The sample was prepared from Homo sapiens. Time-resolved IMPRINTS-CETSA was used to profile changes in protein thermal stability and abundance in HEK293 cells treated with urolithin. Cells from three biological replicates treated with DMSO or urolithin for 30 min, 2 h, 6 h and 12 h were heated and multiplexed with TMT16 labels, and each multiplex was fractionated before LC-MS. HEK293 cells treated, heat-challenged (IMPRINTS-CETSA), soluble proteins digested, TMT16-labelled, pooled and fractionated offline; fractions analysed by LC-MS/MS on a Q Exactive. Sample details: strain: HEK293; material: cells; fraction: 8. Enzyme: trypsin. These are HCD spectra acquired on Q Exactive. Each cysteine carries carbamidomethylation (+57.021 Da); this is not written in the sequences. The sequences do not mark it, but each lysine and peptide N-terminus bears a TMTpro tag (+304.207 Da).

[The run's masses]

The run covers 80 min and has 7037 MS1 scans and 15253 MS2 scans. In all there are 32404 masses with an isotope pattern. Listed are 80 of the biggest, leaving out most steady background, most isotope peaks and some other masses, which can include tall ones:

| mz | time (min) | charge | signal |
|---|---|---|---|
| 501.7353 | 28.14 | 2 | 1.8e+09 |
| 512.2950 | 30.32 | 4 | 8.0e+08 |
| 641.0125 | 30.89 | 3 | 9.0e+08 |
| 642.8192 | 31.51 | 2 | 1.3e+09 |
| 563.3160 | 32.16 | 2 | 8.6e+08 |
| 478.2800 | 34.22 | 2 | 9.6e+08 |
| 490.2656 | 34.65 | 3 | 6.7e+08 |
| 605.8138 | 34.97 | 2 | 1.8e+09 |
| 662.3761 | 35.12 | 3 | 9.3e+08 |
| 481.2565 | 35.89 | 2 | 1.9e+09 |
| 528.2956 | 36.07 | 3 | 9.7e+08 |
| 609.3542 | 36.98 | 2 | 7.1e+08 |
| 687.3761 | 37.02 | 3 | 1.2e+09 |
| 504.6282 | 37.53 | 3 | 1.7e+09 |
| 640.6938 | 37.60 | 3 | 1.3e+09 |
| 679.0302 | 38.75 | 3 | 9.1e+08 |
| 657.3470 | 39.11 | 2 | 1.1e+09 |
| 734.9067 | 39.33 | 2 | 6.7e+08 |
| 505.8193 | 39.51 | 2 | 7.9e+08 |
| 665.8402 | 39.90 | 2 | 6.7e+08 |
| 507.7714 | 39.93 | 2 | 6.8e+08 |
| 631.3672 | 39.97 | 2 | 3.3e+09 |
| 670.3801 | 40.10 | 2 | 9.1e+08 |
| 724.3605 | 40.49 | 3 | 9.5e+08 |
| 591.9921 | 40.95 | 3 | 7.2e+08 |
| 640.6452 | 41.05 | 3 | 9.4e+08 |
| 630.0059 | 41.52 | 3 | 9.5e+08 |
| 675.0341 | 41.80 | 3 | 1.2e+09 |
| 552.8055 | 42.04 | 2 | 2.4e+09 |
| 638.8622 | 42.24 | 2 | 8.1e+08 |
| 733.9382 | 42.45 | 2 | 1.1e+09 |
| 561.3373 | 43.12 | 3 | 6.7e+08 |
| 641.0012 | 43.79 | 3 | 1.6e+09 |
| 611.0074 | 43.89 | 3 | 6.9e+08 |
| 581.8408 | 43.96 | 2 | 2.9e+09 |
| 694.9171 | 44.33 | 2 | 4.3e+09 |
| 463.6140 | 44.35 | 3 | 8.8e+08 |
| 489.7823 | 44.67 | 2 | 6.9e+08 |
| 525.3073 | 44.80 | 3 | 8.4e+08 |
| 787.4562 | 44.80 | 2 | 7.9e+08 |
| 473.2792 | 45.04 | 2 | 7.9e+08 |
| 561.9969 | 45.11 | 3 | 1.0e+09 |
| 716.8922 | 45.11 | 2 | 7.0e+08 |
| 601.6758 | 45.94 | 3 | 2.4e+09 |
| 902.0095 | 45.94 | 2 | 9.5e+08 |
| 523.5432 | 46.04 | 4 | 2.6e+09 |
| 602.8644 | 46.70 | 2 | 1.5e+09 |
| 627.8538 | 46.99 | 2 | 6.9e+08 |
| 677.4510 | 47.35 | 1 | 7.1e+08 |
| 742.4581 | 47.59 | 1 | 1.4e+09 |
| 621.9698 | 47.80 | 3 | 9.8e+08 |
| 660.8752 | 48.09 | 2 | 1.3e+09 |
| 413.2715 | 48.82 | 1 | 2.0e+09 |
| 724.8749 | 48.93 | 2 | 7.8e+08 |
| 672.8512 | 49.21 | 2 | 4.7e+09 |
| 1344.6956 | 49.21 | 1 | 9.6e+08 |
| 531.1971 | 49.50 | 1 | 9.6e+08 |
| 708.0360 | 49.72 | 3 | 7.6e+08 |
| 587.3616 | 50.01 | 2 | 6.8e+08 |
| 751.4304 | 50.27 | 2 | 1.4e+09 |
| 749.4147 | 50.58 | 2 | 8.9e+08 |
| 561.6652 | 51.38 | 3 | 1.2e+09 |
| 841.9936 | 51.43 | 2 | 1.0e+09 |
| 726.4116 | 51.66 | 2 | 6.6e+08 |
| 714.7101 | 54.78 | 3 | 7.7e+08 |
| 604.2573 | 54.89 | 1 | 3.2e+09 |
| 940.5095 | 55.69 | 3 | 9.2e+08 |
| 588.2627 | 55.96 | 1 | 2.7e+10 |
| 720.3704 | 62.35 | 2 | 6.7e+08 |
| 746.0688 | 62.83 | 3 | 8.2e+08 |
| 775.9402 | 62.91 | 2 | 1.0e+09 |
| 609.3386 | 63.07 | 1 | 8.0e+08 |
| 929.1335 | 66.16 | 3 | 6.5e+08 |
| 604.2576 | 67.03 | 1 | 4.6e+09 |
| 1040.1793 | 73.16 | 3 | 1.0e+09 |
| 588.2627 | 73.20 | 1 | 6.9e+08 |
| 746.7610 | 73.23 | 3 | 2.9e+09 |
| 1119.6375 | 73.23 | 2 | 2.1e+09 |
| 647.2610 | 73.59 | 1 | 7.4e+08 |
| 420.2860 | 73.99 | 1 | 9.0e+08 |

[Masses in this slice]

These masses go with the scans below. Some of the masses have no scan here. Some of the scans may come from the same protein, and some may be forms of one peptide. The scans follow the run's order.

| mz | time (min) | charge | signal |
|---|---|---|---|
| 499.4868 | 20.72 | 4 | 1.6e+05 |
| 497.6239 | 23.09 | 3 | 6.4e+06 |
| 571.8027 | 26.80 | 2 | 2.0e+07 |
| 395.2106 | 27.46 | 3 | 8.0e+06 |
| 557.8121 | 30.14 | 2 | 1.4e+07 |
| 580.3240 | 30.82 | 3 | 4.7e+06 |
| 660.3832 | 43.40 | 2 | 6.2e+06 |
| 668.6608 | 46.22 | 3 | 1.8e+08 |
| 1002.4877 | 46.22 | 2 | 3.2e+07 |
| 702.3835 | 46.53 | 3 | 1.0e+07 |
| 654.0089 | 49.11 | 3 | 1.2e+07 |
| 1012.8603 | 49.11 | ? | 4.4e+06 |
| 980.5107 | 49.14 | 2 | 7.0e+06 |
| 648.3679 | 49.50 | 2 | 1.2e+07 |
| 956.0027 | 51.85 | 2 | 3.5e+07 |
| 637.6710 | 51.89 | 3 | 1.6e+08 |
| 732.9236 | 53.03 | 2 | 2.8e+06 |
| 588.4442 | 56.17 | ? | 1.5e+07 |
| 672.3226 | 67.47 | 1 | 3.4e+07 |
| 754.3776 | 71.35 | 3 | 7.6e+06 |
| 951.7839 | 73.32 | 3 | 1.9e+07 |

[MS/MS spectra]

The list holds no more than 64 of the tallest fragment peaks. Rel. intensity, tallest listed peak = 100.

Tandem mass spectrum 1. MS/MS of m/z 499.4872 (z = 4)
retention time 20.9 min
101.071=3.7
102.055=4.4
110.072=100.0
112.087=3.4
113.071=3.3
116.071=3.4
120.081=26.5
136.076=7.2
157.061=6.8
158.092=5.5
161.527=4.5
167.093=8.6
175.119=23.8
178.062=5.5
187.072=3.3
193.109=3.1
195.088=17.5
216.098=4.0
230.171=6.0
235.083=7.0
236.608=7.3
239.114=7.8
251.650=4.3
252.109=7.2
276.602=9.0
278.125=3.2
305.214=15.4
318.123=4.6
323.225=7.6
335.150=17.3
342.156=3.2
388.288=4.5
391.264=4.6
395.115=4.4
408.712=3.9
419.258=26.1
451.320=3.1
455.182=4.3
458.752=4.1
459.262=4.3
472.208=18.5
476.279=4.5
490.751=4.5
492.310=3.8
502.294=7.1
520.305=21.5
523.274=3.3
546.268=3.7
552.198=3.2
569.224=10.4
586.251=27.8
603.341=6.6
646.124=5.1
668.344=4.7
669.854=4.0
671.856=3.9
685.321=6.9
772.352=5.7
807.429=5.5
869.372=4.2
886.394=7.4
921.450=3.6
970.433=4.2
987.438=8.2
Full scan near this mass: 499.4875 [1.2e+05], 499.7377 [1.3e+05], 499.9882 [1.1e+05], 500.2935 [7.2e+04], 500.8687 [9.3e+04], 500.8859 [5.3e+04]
Sequence: NTM(+15.99)FGHTNSVNHCR, probability 99%
From: Apoptotic protease-activating factor 1 (APAF1, O14727)
Peak identities: 110.072 -> imm. H, 112.087 -> imm. R-NH3, 120.081 -> imm. F, 158.092 -> y1-NH3, 167.093 -> int. GH-CO, 175.119 -> y1, 195.088 -> int. GH, 216.098 -> int. TN, 236.608 -> y3++, 239.114 -> int. HT, 252.109 -> int. NH, 305.214 -> tag ion, 318.123 -> y2-NH3, 335.150 -> y2, 342.156 -> int. FGH, 391.264 -> a1, 419.258 -> b1, 455.182 -> y3-NH3, 472.208 -> y3, 492.310 -> a2, 502.294 -> b2-H2O, 520.305 -> b2, 546.268 -> b7-H2O++, 569.224 -> y4-NH3, 586.251 -> y4, 603.341 -> b3-CH4SO, 685.321 -> y5, 772.352 -> y6, 807.429 -> b5-CH4SO, 869.372 -> y7-NH3, 886.394 -> y7, 987.438 -> y8

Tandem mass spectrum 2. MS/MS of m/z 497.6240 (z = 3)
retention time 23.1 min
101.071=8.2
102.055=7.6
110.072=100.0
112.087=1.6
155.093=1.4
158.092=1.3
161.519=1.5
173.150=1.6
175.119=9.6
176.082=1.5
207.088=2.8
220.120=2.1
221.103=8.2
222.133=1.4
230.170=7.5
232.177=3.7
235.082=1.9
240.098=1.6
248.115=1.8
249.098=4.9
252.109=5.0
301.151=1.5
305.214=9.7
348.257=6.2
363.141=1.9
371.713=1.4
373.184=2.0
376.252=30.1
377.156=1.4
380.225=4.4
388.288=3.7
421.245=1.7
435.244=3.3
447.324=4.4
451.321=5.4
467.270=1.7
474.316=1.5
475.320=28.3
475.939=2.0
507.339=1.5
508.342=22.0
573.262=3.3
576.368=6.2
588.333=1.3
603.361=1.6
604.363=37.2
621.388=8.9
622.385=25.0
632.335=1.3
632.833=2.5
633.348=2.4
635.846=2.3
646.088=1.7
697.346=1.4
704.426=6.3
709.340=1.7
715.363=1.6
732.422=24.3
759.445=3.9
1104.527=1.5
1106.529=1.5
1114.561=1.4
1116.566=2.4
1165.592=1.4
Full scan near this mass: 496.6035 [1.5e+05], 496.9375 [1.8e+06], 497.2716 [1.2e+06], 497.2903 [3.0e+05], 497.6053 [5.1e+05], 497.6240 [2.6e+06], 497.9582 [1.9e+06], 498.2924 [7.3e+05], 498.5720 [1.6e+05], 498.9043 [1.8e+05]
Sequence: AVEQHNGK, probability 99%
From: Thioredoxin domain-containing protein 17 (TXNDC17, Q9BRA2)
Peak identities: 101.071 -> imm. Q, 102.055 -> imm. E, 110.072 -> imm. H, 252.109 -> int. HN, 305.214 -> tag ion, 348.257 -> a1, 371.713 -> y4-NH3++, 376.252 -> b1, 380.225 -> y4++, 435.244 -> b5++, 447.324 -> a2, 451.321 -> y1, 475.320 -> b2, 508.342 -> y2, 576.368 -> a3, 604.363 -> b3, 622.385 -> y3, 704.426 -> a4, 732.422 -> b4, 759.445 -> y4

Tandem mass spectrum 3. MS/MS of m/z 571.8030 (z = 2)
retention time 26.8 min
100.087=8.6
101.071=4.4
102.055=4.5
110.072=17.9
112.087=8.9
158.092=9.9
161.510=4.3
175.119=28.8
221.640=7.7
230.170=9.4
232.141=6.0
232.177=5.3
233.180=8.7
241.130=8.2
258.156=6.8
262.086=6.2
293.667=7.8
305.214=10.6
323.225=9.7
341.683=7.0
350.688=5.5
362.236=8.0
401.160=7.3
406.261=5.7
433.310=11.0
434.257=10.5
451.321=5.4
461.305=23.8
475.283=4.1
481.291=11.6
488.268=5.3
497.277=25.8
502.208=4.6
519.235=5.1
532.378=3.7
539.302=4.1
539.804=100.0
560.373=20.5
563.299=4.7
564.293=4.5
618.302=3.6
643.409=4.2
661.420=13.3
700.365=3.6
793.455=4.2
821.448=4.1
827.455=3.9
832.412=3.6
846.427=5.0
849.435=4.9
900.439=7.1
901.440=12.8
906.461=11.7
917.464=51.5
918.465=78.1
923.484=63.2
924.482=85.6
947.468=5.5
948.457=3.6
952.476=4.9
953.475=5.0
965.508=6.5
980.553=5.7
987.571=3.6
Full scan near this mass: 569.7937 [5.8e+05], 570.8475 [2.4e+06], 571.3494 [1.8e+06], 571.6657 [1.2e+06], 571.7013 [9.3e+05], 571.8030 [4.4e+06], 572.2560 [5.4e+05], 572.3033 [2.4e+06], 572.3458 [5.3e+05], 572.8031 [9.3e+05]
Sequence: GVVTCM(+15.99)R, probability 99%
From: Exosome complex component RRP42 (EXOSC7, Q15024)
Peak identities: 112.087 -> imm. R-NH3, 158.092 -> y1-NH3, 175.119 -> y1, 258.156 -> y2-CH4SO, 305.214 -> tag ion, 362.236 -> b1, 433.310 -> a2, 461.305 -> b2, 519.235 -> y4-CH4SO, 532.378 -> a3, 539.804 -> prec-CH4SO++, 560.373 -> b3, 618.302 -> y5-CH4SO, 643.409 -> b4-H2O, 661.420 -> b4, 793.455 -> a5, 821.448 -> b5

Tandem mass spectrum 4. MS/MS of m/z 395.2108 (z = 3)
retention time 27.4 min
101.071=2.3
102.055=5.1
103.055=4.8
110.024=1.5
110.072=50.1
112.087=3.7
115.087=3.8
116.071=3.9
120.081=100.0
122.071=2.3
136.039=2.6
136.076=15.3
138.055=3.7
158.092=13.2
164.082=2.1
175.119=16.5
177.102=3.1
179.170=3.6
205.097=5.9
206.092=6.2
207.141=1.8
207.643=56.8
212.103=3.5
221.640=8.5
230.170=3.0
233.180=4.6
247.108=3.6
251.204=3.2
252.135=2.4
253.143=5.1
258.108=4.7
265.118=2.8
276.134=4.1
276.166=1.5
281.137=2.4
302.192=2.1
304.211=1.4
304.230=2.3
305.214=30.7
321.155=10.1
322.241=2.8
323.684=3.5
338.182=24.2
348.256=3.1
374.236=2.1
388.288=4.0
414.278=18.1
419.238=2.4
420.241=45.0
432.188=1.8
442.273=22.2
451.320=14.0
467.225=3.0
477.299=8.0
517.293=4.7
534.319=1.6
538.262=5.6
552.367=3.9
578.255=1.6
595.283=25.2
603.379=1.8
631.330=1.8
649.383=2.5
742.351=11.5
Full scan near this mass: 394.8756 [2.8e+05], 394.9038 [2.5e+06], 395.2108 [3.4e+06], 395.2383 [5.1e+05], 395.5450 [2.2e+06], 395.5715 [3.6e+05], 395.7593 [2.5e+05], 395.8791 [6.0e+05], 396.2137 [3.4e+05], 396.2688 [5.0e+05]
Sequence: HFGAEYR, probability 99%
From: Thymidylate synthase (TYMS, P04818)
Peak identities: 102.055 -> imm. E, 110.072 -> imm. H, 112.087 -> imm. R-NH3, 120.081 -> imm. F, 136.076 -> imm. Y, 158.092 -> y1-NH3, 175.119 -> y1, 177.102 -> int. FG-CO, 205.097 -> int. FG, 221.640 -> b1++, 258.108 -> int. GAE, 276.134 -> int. FGA, 305.214 -> tag ion, 321.155 -> y2-NH3, 323.684 -> b3++, 338.182 -> y2, 414.278 -> a1, 442.273 -> b1, 467.225 -> y3, 538.262 -> y4, 578.255 -> y5-NH3, 595.283 -> y5, 742.351 -> y6

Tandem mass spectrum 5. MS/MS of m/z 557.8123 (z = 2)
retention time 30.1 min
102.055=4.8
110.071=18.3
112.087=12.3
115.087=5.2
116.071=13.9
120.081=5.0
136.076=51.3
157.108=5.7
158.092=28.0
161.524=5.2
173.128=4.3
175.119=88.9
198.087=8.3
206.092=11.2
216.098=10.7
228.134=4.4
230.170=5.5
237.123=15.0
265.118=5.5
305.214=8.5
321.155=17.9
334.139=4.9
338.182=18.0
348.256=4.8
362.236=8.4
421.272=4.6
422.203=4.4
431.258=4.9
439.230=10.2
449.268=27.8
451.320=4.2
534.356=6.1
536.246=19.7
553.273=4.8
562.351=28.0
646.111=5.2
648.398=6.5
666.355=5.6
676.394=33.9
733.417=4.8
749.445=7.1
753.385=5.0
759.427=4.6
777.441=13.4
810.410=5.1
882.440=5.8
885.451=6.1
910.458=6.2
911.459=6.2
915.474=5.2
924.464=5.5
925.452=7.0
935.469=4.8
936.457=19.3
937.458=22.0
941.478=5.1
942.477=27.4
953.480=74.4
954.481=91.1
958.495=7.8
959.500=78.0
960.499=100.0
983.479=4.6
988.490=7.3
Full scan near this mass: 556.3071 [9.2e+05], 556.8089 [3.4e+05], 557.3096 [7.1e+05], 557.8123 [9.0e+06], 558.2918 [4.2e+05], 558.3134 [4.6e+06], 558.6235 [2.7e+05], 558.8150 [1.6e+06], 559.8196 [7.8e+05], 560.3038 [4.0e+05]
Sequence: GSLNTYR, probability 99%
From: Transcription initiation factor IIA subunit 2 (GTF2A2, P52657)
Peak identities: 112.087 -> imm. R-NH3, 136.076 -> imm. Y, 157.108 -> y1-H2O, 158.092 -> y1-NH3, 175.119 -> y1, 305.214 -> tag ion, 321.155 -> y2-NH3, 338.182 -> y2, 362.236 -> b1, 421.272 -> a2, 422.203 -> y3-NH3, 431.258 -> b2-H2O, 439.230 -> y3, 449.268 -> b2, 534.356 -> a3, 536.246 -> y4-NH3, 553.273 -> y4, 562.351 -> b3, 648.398 -> a4, 666.355 -> y5, 676.394 -> b4, 749.445 -> a5, 753.385 -> y6, 759.427 -> b5-H2O, 777.441 -> b5

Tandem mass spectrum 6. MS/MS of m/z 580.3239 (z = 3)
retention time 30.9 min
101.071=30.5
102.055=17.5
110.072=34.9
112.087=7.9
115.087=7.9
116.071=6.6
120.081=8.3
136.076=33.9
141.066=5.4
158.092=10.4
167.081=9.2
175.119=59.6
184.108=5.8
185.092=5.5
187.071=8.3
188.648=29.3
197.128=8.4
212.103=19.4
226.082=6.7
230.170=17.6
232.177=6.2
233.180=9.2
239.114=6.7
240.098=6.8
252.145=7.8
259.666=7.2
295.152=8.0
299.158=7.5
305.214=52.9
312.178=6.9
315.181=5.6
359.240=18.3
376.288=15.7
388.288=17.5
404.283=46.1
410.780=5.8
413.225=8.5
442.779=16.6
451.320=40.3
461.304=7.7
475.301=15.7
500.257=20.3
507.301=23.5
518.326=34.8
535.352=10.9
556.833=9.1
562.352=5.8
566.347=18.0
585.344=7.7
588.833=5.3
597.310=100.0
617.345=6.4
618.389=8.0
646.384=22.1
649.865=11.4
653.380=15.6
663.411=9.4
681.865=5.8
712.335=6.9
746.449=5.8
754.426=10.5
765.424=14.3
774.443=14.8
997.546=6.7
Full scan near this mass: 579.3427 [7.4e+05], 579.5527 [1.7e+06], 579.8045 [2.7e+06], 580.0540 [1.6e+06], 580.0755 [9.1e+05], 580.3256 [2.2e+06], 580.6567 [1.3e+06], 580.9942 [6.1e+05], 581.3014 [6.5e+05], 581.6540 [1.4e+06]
Sequence: VNQQPNTSDK, probability 99%
From: Ubiquitin carboxyl-terminal hydrolase 14 (USP14, P54578)
Peak identities: 101.071 -> imm. Q, 305.214 -> tag ion, 376.288 -> a1, 404.283 -> b1, 451.320 -> y1, 518.326 -> b2, 566.347 -> y2, 618.389 -> a3, 646.384 -> b3, 653.380 -> y3, 746.449 -> a4, 754.426 -> y4, 774.443 -> b4

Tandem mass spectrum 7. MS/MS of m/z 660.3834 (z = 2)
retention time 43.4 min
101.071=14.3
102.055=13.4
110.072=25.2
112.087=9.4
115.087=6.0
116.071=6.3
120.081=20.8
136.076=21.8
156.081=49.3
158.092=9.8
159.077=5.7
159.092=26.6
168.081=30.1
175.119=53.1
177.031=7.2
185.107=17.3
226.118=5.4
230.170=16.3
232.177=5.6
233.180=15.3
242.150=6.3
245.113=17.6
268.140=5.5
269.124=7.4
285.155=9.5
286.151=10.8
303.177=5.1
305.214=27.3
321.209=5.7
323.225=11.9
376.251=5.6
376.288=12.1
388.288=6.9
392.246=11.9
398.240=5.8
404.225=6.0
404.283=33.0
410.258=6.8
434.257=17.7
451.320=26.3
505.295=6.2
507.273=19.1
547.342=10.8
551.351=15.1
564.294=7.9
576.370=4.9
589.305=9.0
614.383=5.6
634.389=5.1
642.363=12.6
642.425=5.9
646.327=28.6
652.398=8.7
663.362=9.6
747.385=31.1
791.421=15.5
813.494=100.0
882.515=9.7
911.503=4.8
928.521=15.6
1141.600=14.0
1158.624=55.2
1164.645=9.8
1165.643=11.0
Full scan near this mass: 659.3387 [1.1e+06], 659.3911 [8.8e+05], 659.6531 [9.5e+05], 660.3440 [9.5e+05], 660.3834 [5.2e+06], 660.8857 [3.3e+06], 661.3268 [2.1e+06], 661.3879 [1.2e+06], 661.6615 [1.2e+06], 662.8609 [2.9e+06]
Sequence: SN(+0.98)GVQLLQR, probability 99%
From: Protein unc-45 homolog A (UNC45A, Q9H3U1)
Peak identities: 101.071 -> imm. Q, 112.087 -> imm. R-NH3, 158.092 -> y1-NH3, 175.119 -> y1, 285.155 -> int. GVQ, 286.151 -> y2-NH3, 303.177 -> y2, 305.214 -> tag ion, 392.246 -> b1, 398.240 -> int. GVQL, 507.273 -> b2, 564.294 -> b3, 663.362 -> b4, 791.421 -> b5, 813.494 -> y7, 928.521 -> y8

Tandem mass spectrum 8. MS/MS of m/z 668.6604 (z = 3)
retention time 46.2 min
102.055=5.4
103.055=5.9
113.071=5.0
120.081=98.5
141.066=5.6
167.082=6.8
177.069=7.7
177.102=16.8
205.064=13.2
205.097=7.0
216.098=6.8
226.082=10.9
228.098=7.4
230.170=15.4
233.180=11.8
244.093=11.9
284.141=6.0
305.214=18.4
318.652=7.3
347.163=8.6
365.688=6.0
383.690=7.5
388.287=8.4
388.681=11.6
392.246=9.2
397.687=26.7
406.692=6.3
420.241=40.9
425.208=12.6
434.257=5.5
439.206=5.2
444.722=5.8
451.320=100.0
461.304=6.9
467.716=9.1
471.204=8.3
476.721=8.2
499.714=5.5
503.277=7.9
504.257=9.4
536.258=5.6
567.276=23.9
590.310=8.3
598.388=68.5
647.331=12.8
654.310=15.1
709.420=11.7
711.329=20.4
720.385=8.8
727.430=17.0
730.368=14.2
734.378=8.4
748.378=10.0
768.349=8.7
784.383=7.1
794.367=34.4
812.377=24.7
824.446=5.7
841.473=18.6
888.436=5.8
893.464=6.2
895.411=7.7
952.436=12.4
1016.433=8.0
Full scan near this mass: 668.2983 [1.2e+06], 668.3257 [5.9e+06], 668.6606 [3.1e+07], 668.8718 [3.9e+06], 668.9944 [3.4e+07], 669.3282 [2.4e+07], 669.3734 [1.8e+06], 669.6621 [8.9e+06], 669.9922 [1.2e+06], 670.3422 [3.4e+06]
Sequence: DM(+15.99)SGTM(+15.99)GFNEFK, probability 99%
From: Sorcin (SRI, P30626)
Peak identities: 102.055 -> imm. E, 120.081 -> imm. F, 177.069 -> int. M(+15.99)G-CO, 177.102 -> int. GF-CO, 205.064 -> int. M(+15.99)G, 205.097 -> int. GF, 216.098 -> int. NE-CO, 226.082 -> int. NE-H2O, 244.093 -> int. NE, 305.214 -> tag ion, 392.246 -> a1, 420.241 -> b1, 451.320 -> y1, 503.277 -> b2-CH4SO, 567.276 -> b2, 590.310 -> b3-CH4SO, 598.388 -> y2, 647.331 -> y8++, 654.310 -> b3, 709.420 -> y3-H2O, 711.329 -> b4, 727.430 -> y3, 748.378 -> b5-CH4SO, 784.383 -> a5, 794.367 -> b5-H2O, 812.377 -> b5, 824.446 -> y4-NH3, 841.473 -> y4, 895.411 -> b6-CH4SO, 952.436 -> b7-CH4SO, 1016.433 -> b7

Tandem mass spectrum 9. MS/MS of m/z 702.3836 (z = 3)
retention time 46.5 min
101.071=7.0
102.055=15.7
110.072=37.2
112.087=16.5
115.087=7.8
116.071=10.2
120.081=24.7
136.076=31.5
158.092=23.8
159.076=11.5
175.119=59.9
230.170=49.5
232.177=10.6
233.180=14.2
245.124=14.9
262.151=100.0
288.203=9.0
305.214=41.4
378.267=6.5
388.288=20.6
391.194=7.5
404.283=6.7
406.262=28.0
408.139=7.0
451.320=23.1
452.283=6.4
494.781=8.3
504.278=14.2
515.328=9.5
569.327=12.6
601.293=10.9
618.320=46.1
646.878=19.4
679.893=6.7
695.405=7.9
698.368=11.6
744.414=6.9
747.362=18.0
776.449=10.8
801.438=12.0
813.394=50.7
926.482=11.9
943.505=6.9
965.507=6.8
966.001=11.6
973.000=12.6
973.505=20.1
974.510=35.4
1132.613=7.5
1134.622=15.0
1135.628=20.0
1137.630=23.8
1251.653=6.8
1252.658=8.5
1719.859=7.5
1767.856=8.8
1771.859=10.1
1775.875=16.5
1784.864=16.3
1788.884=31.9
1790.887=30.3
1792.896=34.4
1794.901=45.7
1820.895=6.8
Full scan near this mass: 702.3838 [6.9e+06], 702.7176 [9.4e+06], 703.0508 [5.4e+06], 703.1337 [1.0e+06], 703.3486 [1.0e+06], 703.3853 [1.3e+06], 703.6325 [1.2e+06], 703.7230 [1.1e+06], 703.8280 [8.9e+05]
Sequence: TYEDIKENLESR, probability 99%
From: 3-mercaptopyruvate sulfurtransferase (MPST, P25325)
Peak identities: 102.055 -> imm. E, 112.087 -> imm. R-NH3, 136.076 -> imm. Y, 158.092 -> y1-NH3, 175.119 -> y1, 245.124 -> y2-NH3, 262.151 -> y2, 305.214 -> tag ion, 378.267 -> a1, 391.194 -> y3, 406.262 -> b1, 408.139 -> int. YED, 504.278 -> y4, 569.327 -> b2, 601.293 -> y5-NH3, 618.320 -> y5, 646.878 -> y8++, 679.893 -> b6++, 698.368 -> b3, 744.414 -> b7++, 747.362 -> y6, 801.438 -> b8++, 813.394 -> b4, 926.482 -> b5

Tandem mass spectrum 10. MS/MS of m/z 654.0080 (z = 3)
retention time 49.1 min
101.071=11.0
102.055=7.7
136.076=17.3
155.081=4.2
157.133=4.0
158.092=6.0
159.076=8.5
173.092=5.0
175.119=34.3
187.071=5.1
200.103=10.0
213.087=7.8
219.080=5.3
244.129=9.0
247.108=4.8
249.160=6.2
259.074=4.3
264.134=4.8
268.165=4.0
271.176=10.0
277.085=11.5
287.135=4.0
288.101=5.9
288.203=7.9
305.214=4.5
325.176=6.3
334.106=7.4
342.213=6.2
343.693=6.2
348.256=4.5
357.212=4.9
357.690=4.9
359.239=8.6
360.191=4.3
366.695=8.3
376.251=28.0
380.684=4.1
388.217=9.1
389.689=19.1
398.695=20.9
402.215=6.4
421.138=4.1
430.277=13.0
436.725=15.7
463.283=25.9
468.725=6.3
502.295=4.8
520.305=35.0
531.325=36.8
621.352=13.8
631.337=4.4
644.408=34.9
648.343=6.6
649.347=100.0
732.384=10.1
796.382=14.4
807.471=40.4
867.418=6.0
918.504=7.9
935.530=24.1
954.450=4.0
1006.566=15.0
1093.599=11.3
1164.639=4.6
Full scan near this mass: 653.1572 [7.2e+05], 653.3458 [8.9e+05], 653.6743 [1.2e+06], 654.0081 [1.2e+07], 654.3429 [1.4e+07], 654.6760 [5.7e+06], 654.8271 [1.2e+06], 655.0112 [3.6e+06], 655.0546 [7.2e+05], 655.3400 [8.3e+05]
Sequence: ASGEM(+15.99)ASAQYITAALR, probability 99%
From: Ubiquitin carboxyl-terminal hydrolase 14 (USP14, P54578)
Peak identities: 101.071 -> imm. Q, 102.055 -> imm. E, 136.076 -> imm. Y, 155.081 -> int. TA-H2O, 158.092 -> y1-NH3, 159.076 -> int. AS, 173.092 -> int. TA, 175.119 -> y1, 187.071 -> int. GE, 200.103 -> int. AQ, 219.080 -> int. M(+15.99)A, 244.129 -> int. TAA, 259.074 -> int. EM(+15.99)-H2O, 271.176 -> y2-NH3, 277.085 -> int. EM(+15.99), 287.135 -> int. SAQ, 288.203 -> y2, 305.214 -> tag ion, 334.106 -> int. GEM(+15.99), 342.213 -> y3-NH3, 348.256 -> a1, 357.212 -> int. ITAA, 359.239 -> y3, 376.251 -> b1, 421.138 -> int. SGEM(+15.99), 430.277 -> y4, 463.283 -> b2, 502.295 -> b3-H2O, 520.305 -> b3, 531.325 -> y5, 621.352 -> a4, 631.337 -> b4-H2O, 644.408 -> y6, 649.347 -> b4, 732.384 -> b5-CH4SO, 796.382 -> b5, 807.471 -> y7, 867.418 -> b6, 918.504 -> y8-NH3, 935.530 -> y8, 954.450 -> b7, 1006.566 -> y9, 1093.599 -> y10, 1164.639 -> y11

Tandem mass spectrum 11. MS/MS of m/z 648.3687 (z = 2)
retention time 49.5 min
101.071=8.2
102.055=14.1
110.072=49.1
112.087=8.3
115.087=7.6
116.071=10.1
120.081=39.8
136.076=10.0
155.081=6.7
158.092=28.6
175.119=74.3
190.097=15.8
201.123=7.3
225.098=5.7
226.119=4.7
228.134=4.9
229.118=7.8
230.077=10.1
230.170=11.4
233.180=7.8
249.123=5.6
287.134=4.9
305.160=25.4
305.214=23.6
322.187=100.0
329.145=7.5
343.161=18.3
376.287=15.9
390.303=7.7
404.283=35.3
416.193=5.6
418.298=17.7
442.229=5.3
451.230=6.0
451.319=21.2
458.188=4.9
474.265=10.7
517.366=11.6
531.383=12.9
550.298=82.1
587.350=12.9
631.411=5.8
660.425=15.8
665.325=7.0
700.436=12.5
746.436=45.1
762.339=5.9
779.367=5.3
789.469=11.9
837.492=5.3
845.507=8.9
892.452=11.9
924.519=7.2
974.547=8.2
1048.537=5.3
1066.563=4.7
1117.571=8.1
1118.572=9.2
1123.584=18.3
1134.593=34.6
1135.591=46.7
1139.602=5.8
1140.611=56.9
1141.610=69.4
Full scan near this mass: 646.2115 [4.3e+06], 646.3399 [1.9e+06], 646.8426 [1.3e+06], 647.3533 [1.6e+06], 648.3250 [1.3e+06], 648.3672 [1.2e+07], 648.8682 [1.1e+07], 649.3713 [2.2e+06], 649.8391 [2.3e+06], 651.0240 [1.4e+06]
Sequence: VLNDVEFR, probability 99%
From: Transcription initiation factor IIA subunit 2 (GTF2A2, P52657)
Peak identities: 102.055 -> imm. E, 112.087 -> imm. R-NH3, 120.081 -> imm. F, 158.092 -> y1-NH3, 175.119 -> y1, 201.123 -> int. VE-CO, 228.134 -> int. LN, 229.118 -> int. VE, 230.077 -> int. ND, 305.160 -> y2-NH3, 305.214 -> tag ion, 322.187 -> y2, 329.145 -> int. NDV, 343.161 -> int. LND, 376.287 -> a1, 404.283 -> b1, 442.229 -> int. LNDV, 451.230 -> y3, 458.188 -> int. NDVE, 517.366 -> b2, 550.298 -> y4, 631.411 -> b3, 665.325 -> y5, 746.436 -> b4, 762.339 -> y6-NH3, 779.367 -> y6, 845.507 -> b5, 892.452 -> y7, 974.547 -> b6

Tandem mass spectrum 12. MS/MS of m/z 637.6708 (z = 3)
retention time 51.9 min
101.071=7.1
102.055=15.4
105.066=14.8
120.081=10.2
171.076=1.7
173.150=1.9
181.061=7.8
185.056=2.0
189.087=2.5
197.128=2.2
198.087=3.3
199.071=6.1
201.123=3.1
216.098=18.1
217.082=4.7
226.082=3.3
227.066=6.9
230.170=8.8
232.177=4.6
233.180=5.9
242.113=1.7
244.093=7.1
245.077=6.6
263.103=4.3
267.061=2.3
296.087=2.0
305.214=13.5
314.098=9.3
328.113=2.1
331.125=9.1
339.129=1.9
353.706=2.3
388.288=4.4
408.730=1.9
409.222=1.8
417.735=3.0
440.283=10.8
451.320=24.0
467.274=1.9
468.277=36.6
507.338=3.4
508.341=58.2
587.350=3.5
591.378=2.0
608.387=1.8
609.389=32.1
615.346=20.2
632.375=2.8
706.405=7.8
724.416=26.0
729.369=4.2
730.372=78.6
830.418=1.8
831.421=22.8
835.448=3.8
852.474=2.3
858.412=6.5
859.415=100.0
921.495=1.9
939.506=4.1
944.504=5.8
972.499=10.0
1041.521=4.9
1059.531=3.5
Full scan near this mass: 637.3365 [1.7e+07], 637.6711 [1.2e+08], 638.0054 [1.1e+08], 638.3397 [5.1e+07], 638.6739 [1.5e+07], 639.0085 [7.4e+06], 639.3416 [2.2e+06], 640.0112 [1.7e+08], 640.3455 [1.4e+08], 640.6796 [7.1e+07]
Sequence: YFDEISQDTGK, probability 99%
From: Eukaryotic peptide chain release factor subunit 1 (ETF1, P62495)
Peak identities: 101.071 -> imm. Q, 102.055 -> imm. E, 120.081 -> imm. F, 189.087 -> int. DT-CO, 198.087 -> int. SQ-H2O, 199.071 -> int. DT-H2O, 201.123 -> int. IS, 216.098 -> int. SQ, 217.082 -> int. DT, 227.066 -> int. DE-H2O, 244.093 -> int. QD, 245.077 -> int. DE, 263.103 -> int. FD, 305.214 -> tag ion, 331.125 -> int. SQD, 353.706 -> y4-H2O++, 417.735 -> y5-H2O++, 440.283 -> a1, 451.320 -> y1, 468.277 -> b1, 508.341 -> y2, 587.350 -> a2, 591.378 -> y3-H2O, 609.389 -> y3, 615.346 -> b2, 706.405 -> y4-H2O, 724.416 -> y4, 730.372 -> b3, 831.421 -> a4, 835.448 -> y5-NH3, 852.474 -> y5, 859.415 -> b4, 921.495 -> y6-H2O, 939.506 -> y6, 944.504 -> a5, 972.499 -> b5, 1041.521 -> b6-H2O, 1059.531 -> b6

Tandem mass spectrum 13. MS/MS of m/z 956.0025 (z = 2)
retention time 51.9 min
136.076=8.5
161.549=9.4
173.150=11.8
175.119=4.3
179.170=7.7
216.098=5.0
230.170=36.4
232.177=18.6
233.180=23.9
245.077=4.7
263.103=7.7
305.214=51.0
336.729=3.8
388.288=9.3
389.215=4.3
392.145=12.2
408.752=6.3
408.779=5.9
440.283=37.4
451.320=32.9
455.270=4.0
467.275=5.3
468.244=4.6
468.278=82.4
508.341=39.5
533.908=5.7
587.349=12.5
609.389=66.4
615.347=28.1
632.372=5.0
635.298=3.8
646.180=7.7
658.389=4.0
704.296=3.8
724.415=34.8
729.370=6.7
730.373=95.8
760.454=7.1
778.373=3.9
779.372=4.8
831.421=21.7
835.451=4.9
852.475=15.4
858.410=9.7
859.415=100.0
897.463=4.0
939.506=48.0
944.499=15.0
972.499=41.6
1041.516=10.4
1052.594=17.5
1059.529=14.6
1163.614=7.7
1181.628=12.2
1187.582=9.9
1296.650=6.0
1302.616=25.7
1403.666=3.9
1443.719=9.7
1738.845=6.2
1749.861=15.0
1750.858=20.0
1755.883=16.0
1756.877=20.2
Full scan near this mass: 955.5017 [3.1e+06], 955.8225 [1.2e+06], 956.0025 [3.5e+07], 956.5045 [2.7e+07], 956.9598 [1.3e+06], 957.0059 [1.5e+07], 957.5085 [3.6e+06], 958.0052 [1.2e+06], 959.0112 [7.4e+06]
The same neutral mass as scan 12, in a different charge state and at about the same time. Shared peaks include scan 12's b5, b6, y1, y2, y3, y4, y5 and y6.
Sequence: YFDEISQDTGK, probability 99%
From: Eukaryotic peptide chain release factor subunit 1 (ETF1, P62495)
Peak identities: 136.076 -> imm. Y, 216.098 -> int. SQ, 245.077 -> int. DE, 263.103 -> int. FD, 305.214 -> tag ion, 392.145 -> int. FDE, 440.283 -> a1, 451.320 -> y1, 468.278 -> b1, 508.341 -> y2, 587.349 -> a2, 609.389 -> y3, 615.347 -> b2, 724.415 -> y4, 730.373 -> b3, 831.421 -> a4, 835.451 -> y5-NH3, 852.475 -> y5, 859.415 -> b4, 939.506 -> y6, 944.499 -> a5, 972.499 -> b5, 1041.516 -> b6-H2O, 1052.594 -> y7, 1059.529 -> b6, 1163.614 -> y8-H2O, 1181.628 -> y8, 1187.582 -> b7, 1296.650 -> y9, 1302.616 -> b8, 1403.666 -> b9, 1443.719 -> y10

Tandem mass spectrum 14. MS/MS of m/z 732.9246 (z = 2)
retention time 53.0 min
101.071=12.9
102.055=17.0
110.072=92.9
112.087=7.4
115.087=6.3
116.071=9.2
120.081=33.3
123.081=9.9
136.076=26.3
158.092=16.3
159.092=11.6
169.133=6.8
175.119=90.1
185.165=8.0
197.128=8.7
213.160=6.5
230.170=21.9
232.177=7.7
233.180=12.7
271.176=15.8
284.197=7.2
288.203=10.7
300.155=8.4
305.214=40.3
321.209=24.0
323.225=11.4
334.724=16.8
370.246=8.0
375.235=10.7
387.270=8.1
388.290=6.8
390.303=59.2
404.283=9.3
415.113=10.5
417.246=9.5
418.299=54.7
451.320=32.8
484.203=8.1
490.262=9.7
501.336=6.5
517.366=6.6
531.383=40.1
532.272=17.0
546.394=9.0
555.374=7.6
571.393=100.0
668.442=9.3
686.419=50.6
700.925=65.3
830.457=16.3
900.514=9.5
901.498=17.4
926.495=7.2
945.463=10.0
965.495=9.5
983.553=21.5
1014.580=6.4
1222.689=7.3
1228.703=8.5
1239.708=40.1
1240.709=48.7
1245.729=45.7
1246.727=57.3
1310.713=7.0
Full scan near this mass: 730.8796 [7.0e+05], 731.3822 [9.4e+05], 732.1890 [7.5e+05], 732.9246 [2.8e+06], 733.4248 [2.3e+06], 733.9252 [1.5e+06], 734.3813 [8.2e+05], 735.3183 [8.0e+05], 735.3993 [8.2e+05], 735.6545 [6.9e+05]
Sequence: IM(+15.99)VDDAIVIR, probability 99%
From: Autophagy-related protein 2 homolog B (ATG2B, Q96BY7)
Peak identities: 112.087 -> imm. R-NH3, 158.092 -> y1-NH3, 175.119 -> y1, 271.176 -> y2-NH3, 284.197 -> int. AIV, 288.203 -> y2, 300.155 -> int. DAI, 305.214 -> tag ion, 370.246 -> y3-NH3, 387.270 -> y3, 390.303 -> a1, 418.299 -> b1, 501.336 -> b2-CH4SO, 571.393 -> y5, 686.419 -> y6, 700.925 -> prec-CH4SO++, 830.457 -> b5-CH4SO, 900.514 -> y8, 901.498 -> b6-CH4SO, 965.495 -> b6, 983.553 -> y9-CH4SO, 1014.580 -> b7-CH4SO

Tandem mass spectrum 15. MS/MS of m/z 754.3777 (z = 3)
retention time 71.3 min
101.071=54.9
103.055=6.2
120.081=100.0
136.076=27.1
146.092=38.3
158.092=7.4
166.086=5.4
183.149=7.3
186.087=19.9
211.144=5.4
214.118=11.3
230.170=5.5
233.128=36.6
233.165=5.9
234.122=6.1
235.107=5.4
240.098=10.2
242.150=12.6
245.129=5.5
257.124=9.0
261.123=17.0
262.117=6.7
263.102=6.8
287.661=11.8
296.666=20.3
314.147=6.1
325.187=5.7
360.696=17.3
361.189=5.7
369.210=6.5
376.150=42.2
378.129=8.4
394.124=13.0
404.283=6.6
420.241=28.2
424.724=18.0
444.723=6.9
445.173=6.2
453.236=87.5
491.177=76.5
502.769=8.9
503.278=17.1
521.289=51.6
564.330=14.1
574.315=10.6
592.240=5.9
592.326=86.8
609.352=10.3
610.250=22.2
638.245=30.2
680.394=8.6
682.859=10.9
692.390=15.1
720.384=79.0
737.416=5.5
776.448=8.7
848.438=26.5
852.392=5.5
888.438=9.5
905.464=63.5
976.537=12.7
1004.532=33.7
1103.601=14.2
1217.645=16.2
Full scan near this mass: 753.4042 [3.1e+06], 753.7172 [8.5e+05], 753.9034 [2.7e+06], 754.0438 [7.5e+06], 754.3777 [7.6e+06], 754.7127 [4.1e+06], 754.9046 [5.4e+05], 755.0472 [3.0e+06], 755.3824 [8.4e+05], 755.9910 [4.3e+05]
Sequence: DTAQQGVVNFPYDDFIQ, probability 90%
From: Sorcin (SRI, P30626)
Peak identities: 101.071 -> imm. Q, 120.081 -> imm. F, 136.076 -> imm. Y, 158.092 -> int. QG-CO, 186.087 -> int. QG, 214.118 -> int. VN, 233.128 -> int. PY-CO, 234.122 -> int. NF-CO, 235.107 -> int. DF-CO, 242.150 -> y2-H2O, 245.129 -> int. FP, 257.124 -> int. QQ, 261.123 -> int. PY, 262.117 -> int. NF, 263.102 -> int. DF, 314.147 -> int. QQG, 361.189 -> int. VNF, 376.150 -> int. PYD, 378.129 -> int. DDF, 394.124 -> int. YDD, 420.241 -> b1, 491.177 -> int. PYDD, 503.278 -> b2-H2O, 521.289 -> b2, 564.330 -> a3, 574.315 -> b3-H2O, 592.326 -> b3, 638.245 -> int. PYDDF, 692.390 -> a4, 720.384 -> b4, 848.438 -> b5, 888.438 -> b6-NH3, 905.464 -> b6, 976.537 -> a7, 1004.532 -> b7, 1103.601 -> b8, 1217.645 -> b9

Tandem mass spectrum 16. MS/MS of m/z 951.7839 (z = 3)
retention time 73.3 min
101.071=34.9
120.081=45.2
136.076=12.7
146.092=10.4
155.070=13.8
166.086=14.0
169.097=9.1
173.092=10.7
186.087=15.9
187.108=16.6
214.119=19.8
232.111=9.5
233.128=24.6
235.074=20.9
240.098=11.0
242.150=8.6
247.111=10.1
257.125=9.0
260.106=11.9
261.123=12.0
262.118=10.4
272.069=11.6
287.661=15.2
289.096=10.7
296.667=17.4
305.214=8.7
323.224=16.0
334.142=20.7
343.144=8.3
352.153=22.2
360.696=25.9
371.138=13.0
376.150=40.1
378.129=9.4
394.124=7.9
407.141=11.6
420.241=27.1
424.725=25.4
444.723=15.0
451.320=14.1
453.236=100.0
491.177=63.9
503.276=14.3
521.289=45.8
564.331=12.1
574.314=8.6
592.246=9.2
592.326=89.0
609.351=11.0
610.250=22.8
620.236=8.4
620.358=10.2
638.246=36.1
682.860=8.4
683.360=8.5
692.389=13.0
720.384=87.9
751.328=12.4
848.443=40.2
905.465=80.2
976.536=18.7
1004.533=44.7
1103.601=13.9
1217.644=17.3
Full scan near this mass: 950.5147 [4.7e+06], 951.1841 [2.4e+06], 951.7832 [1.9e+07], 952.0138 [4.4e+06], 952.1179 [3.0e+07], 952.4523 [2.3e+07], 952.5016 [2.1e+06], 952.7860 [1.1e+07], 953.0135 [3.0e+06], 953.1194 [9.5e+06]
Relative to scan 15, the neutral mass is about 592.22 Da heavier. The peaks in common include scan 15's b2, b3, b4, b5, b6, b7, b8 and b9.
Sequence: DTAQQGVVNFPYDDFIQCVM(+15.99)SV, probability 90%
From: Sorcin (SRI, P30626)
Peak identities: 101.071 -> imm. Q, 120.081 -> imm. F, 136.076 -> imm. Y, 173.092 -> int. TA, 186.087 -> int. QG, 187.108 -> y2-H2O, 214.119 -> int. VN, 232.111 -> int. CV-CO, 233.128 -> int. PY-CO, 235.074 -> int. M(+15.99)S, 242.150 -> int. IQ, 247.111 -> int. VM(+15.99), 257.125 -> int. QQ, 260.106 -> int. CV, 261.123 -> int. PY, 262.118 -> int. NF, 289.096 -> int. QC, 305.214 -> tag ion, 334.142 -> y3-H2O, 352.153 -> y3, 376.150 -> int. PYD, 378.129 -> int. DDF, 394.124 -> int. YDD, 407.141 -> int. CVM(+15.99), 420.241 -> b1, 491.177 -> int. PYDD, 503.276 -> b2-H2O, 521.289 -> b2, 564.331 -> a3, 574.314 -> b3-H2O, 592.326 -> b3, 638.246 -> int. PYDDF, 692.389 -> a4, 720.384 -> b4, 751.328 -> int. PYDDFI, 848.443 -> b5, 905.465 -> b6, 976.536 -> a7, 1004.533 -> b7, 1103.601 -> b8, 1217.644 -> b9

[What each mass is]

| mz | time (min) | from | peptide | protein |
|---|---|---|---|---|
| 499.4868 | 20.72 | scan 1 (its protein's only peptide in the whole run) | NTM(+15.99)FGHTNSVNHCR | APAF1 (rests on one peptide) |
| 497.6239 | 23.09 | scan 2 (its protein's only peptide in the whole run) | AVEQHNGK | TXNDC17 (rests on one peptide) |
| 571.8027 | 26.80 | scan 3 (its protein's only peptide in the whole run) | GVVTCM(+15.99)R | EXOSC7 (rests on one peptide) |
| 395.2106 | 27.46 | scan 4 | HFGAEYR | TYMS |
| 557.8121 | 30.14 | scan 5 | GSLNTYR | GTF2A2 |
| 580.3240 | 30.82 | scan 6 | VNQQPNTSDK | USP14 |
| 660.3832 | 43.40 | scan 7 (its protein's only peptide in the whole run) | SN(+0.98)GVQLLQR | UNC45A (rests on one peptide) |
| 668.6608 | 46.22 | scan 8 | DM(+15.99)SGTM(+15.99)GFNEFK | SRI |
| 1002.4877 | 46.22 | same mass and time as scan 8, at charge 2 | DM(+15.99)SGTM(+15.99)GFNEFK | SRI |
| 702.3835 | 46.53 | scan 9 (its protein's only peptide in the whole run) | TYEDIKENLESR | MPST (rests on one peptide) |
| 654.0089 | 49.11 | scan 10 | ASGEM(+15.99)ASAQYITAALR | USP14 |
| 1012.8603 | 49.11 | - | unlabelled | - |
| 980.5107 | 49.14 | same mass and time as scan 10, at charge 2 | ASGEM(+15.99)ASAQYITAALR | USP14 |
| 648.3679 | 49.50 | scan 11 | VLNDVEFR | GTF2A2 |
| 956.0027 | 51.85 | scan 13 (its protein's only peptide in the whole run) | YFDEISQDTGK | ETF1 (rests on one peptide) |
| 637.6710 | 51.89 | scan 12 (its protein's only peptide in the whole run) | YFDEISQDTGK | ETF1 (rests on one peptide) |
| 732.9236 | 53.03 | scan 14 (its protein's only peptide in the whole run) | IM(+15.99)VDDAIVIR | ATG2B (rests on one peptide) |
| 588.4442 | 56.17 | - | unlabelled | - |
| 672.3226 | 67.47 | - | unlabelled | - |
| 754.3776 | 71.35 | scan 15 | DTAQQGVVNFPYDDFIQ | SRI |
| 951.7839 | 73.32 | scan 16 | DTAQQGVVNFPYDDFIQCVM(+15.99)SV | SRI |

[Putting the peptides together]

- Scans 5 and 11: 2 peptides of Transcription initiation factor IIA subunit 2 (GTF2A2, P52657). These scans cover residues 60-66 and 75-82 of its 109 residues.
- Scans 6 and 10: 2 peptides of Ubiquitin carboxyl-terminal hydrolase 14 (USP14, P54578). These scans cover residues 142-157 and 382-391 of its 494 residues.
- Scans 8, 15 and 16: 3 peptides of Sorcin (SRI, P30626). These scans cover residues 85-96 and 177-198 of its 198 residues.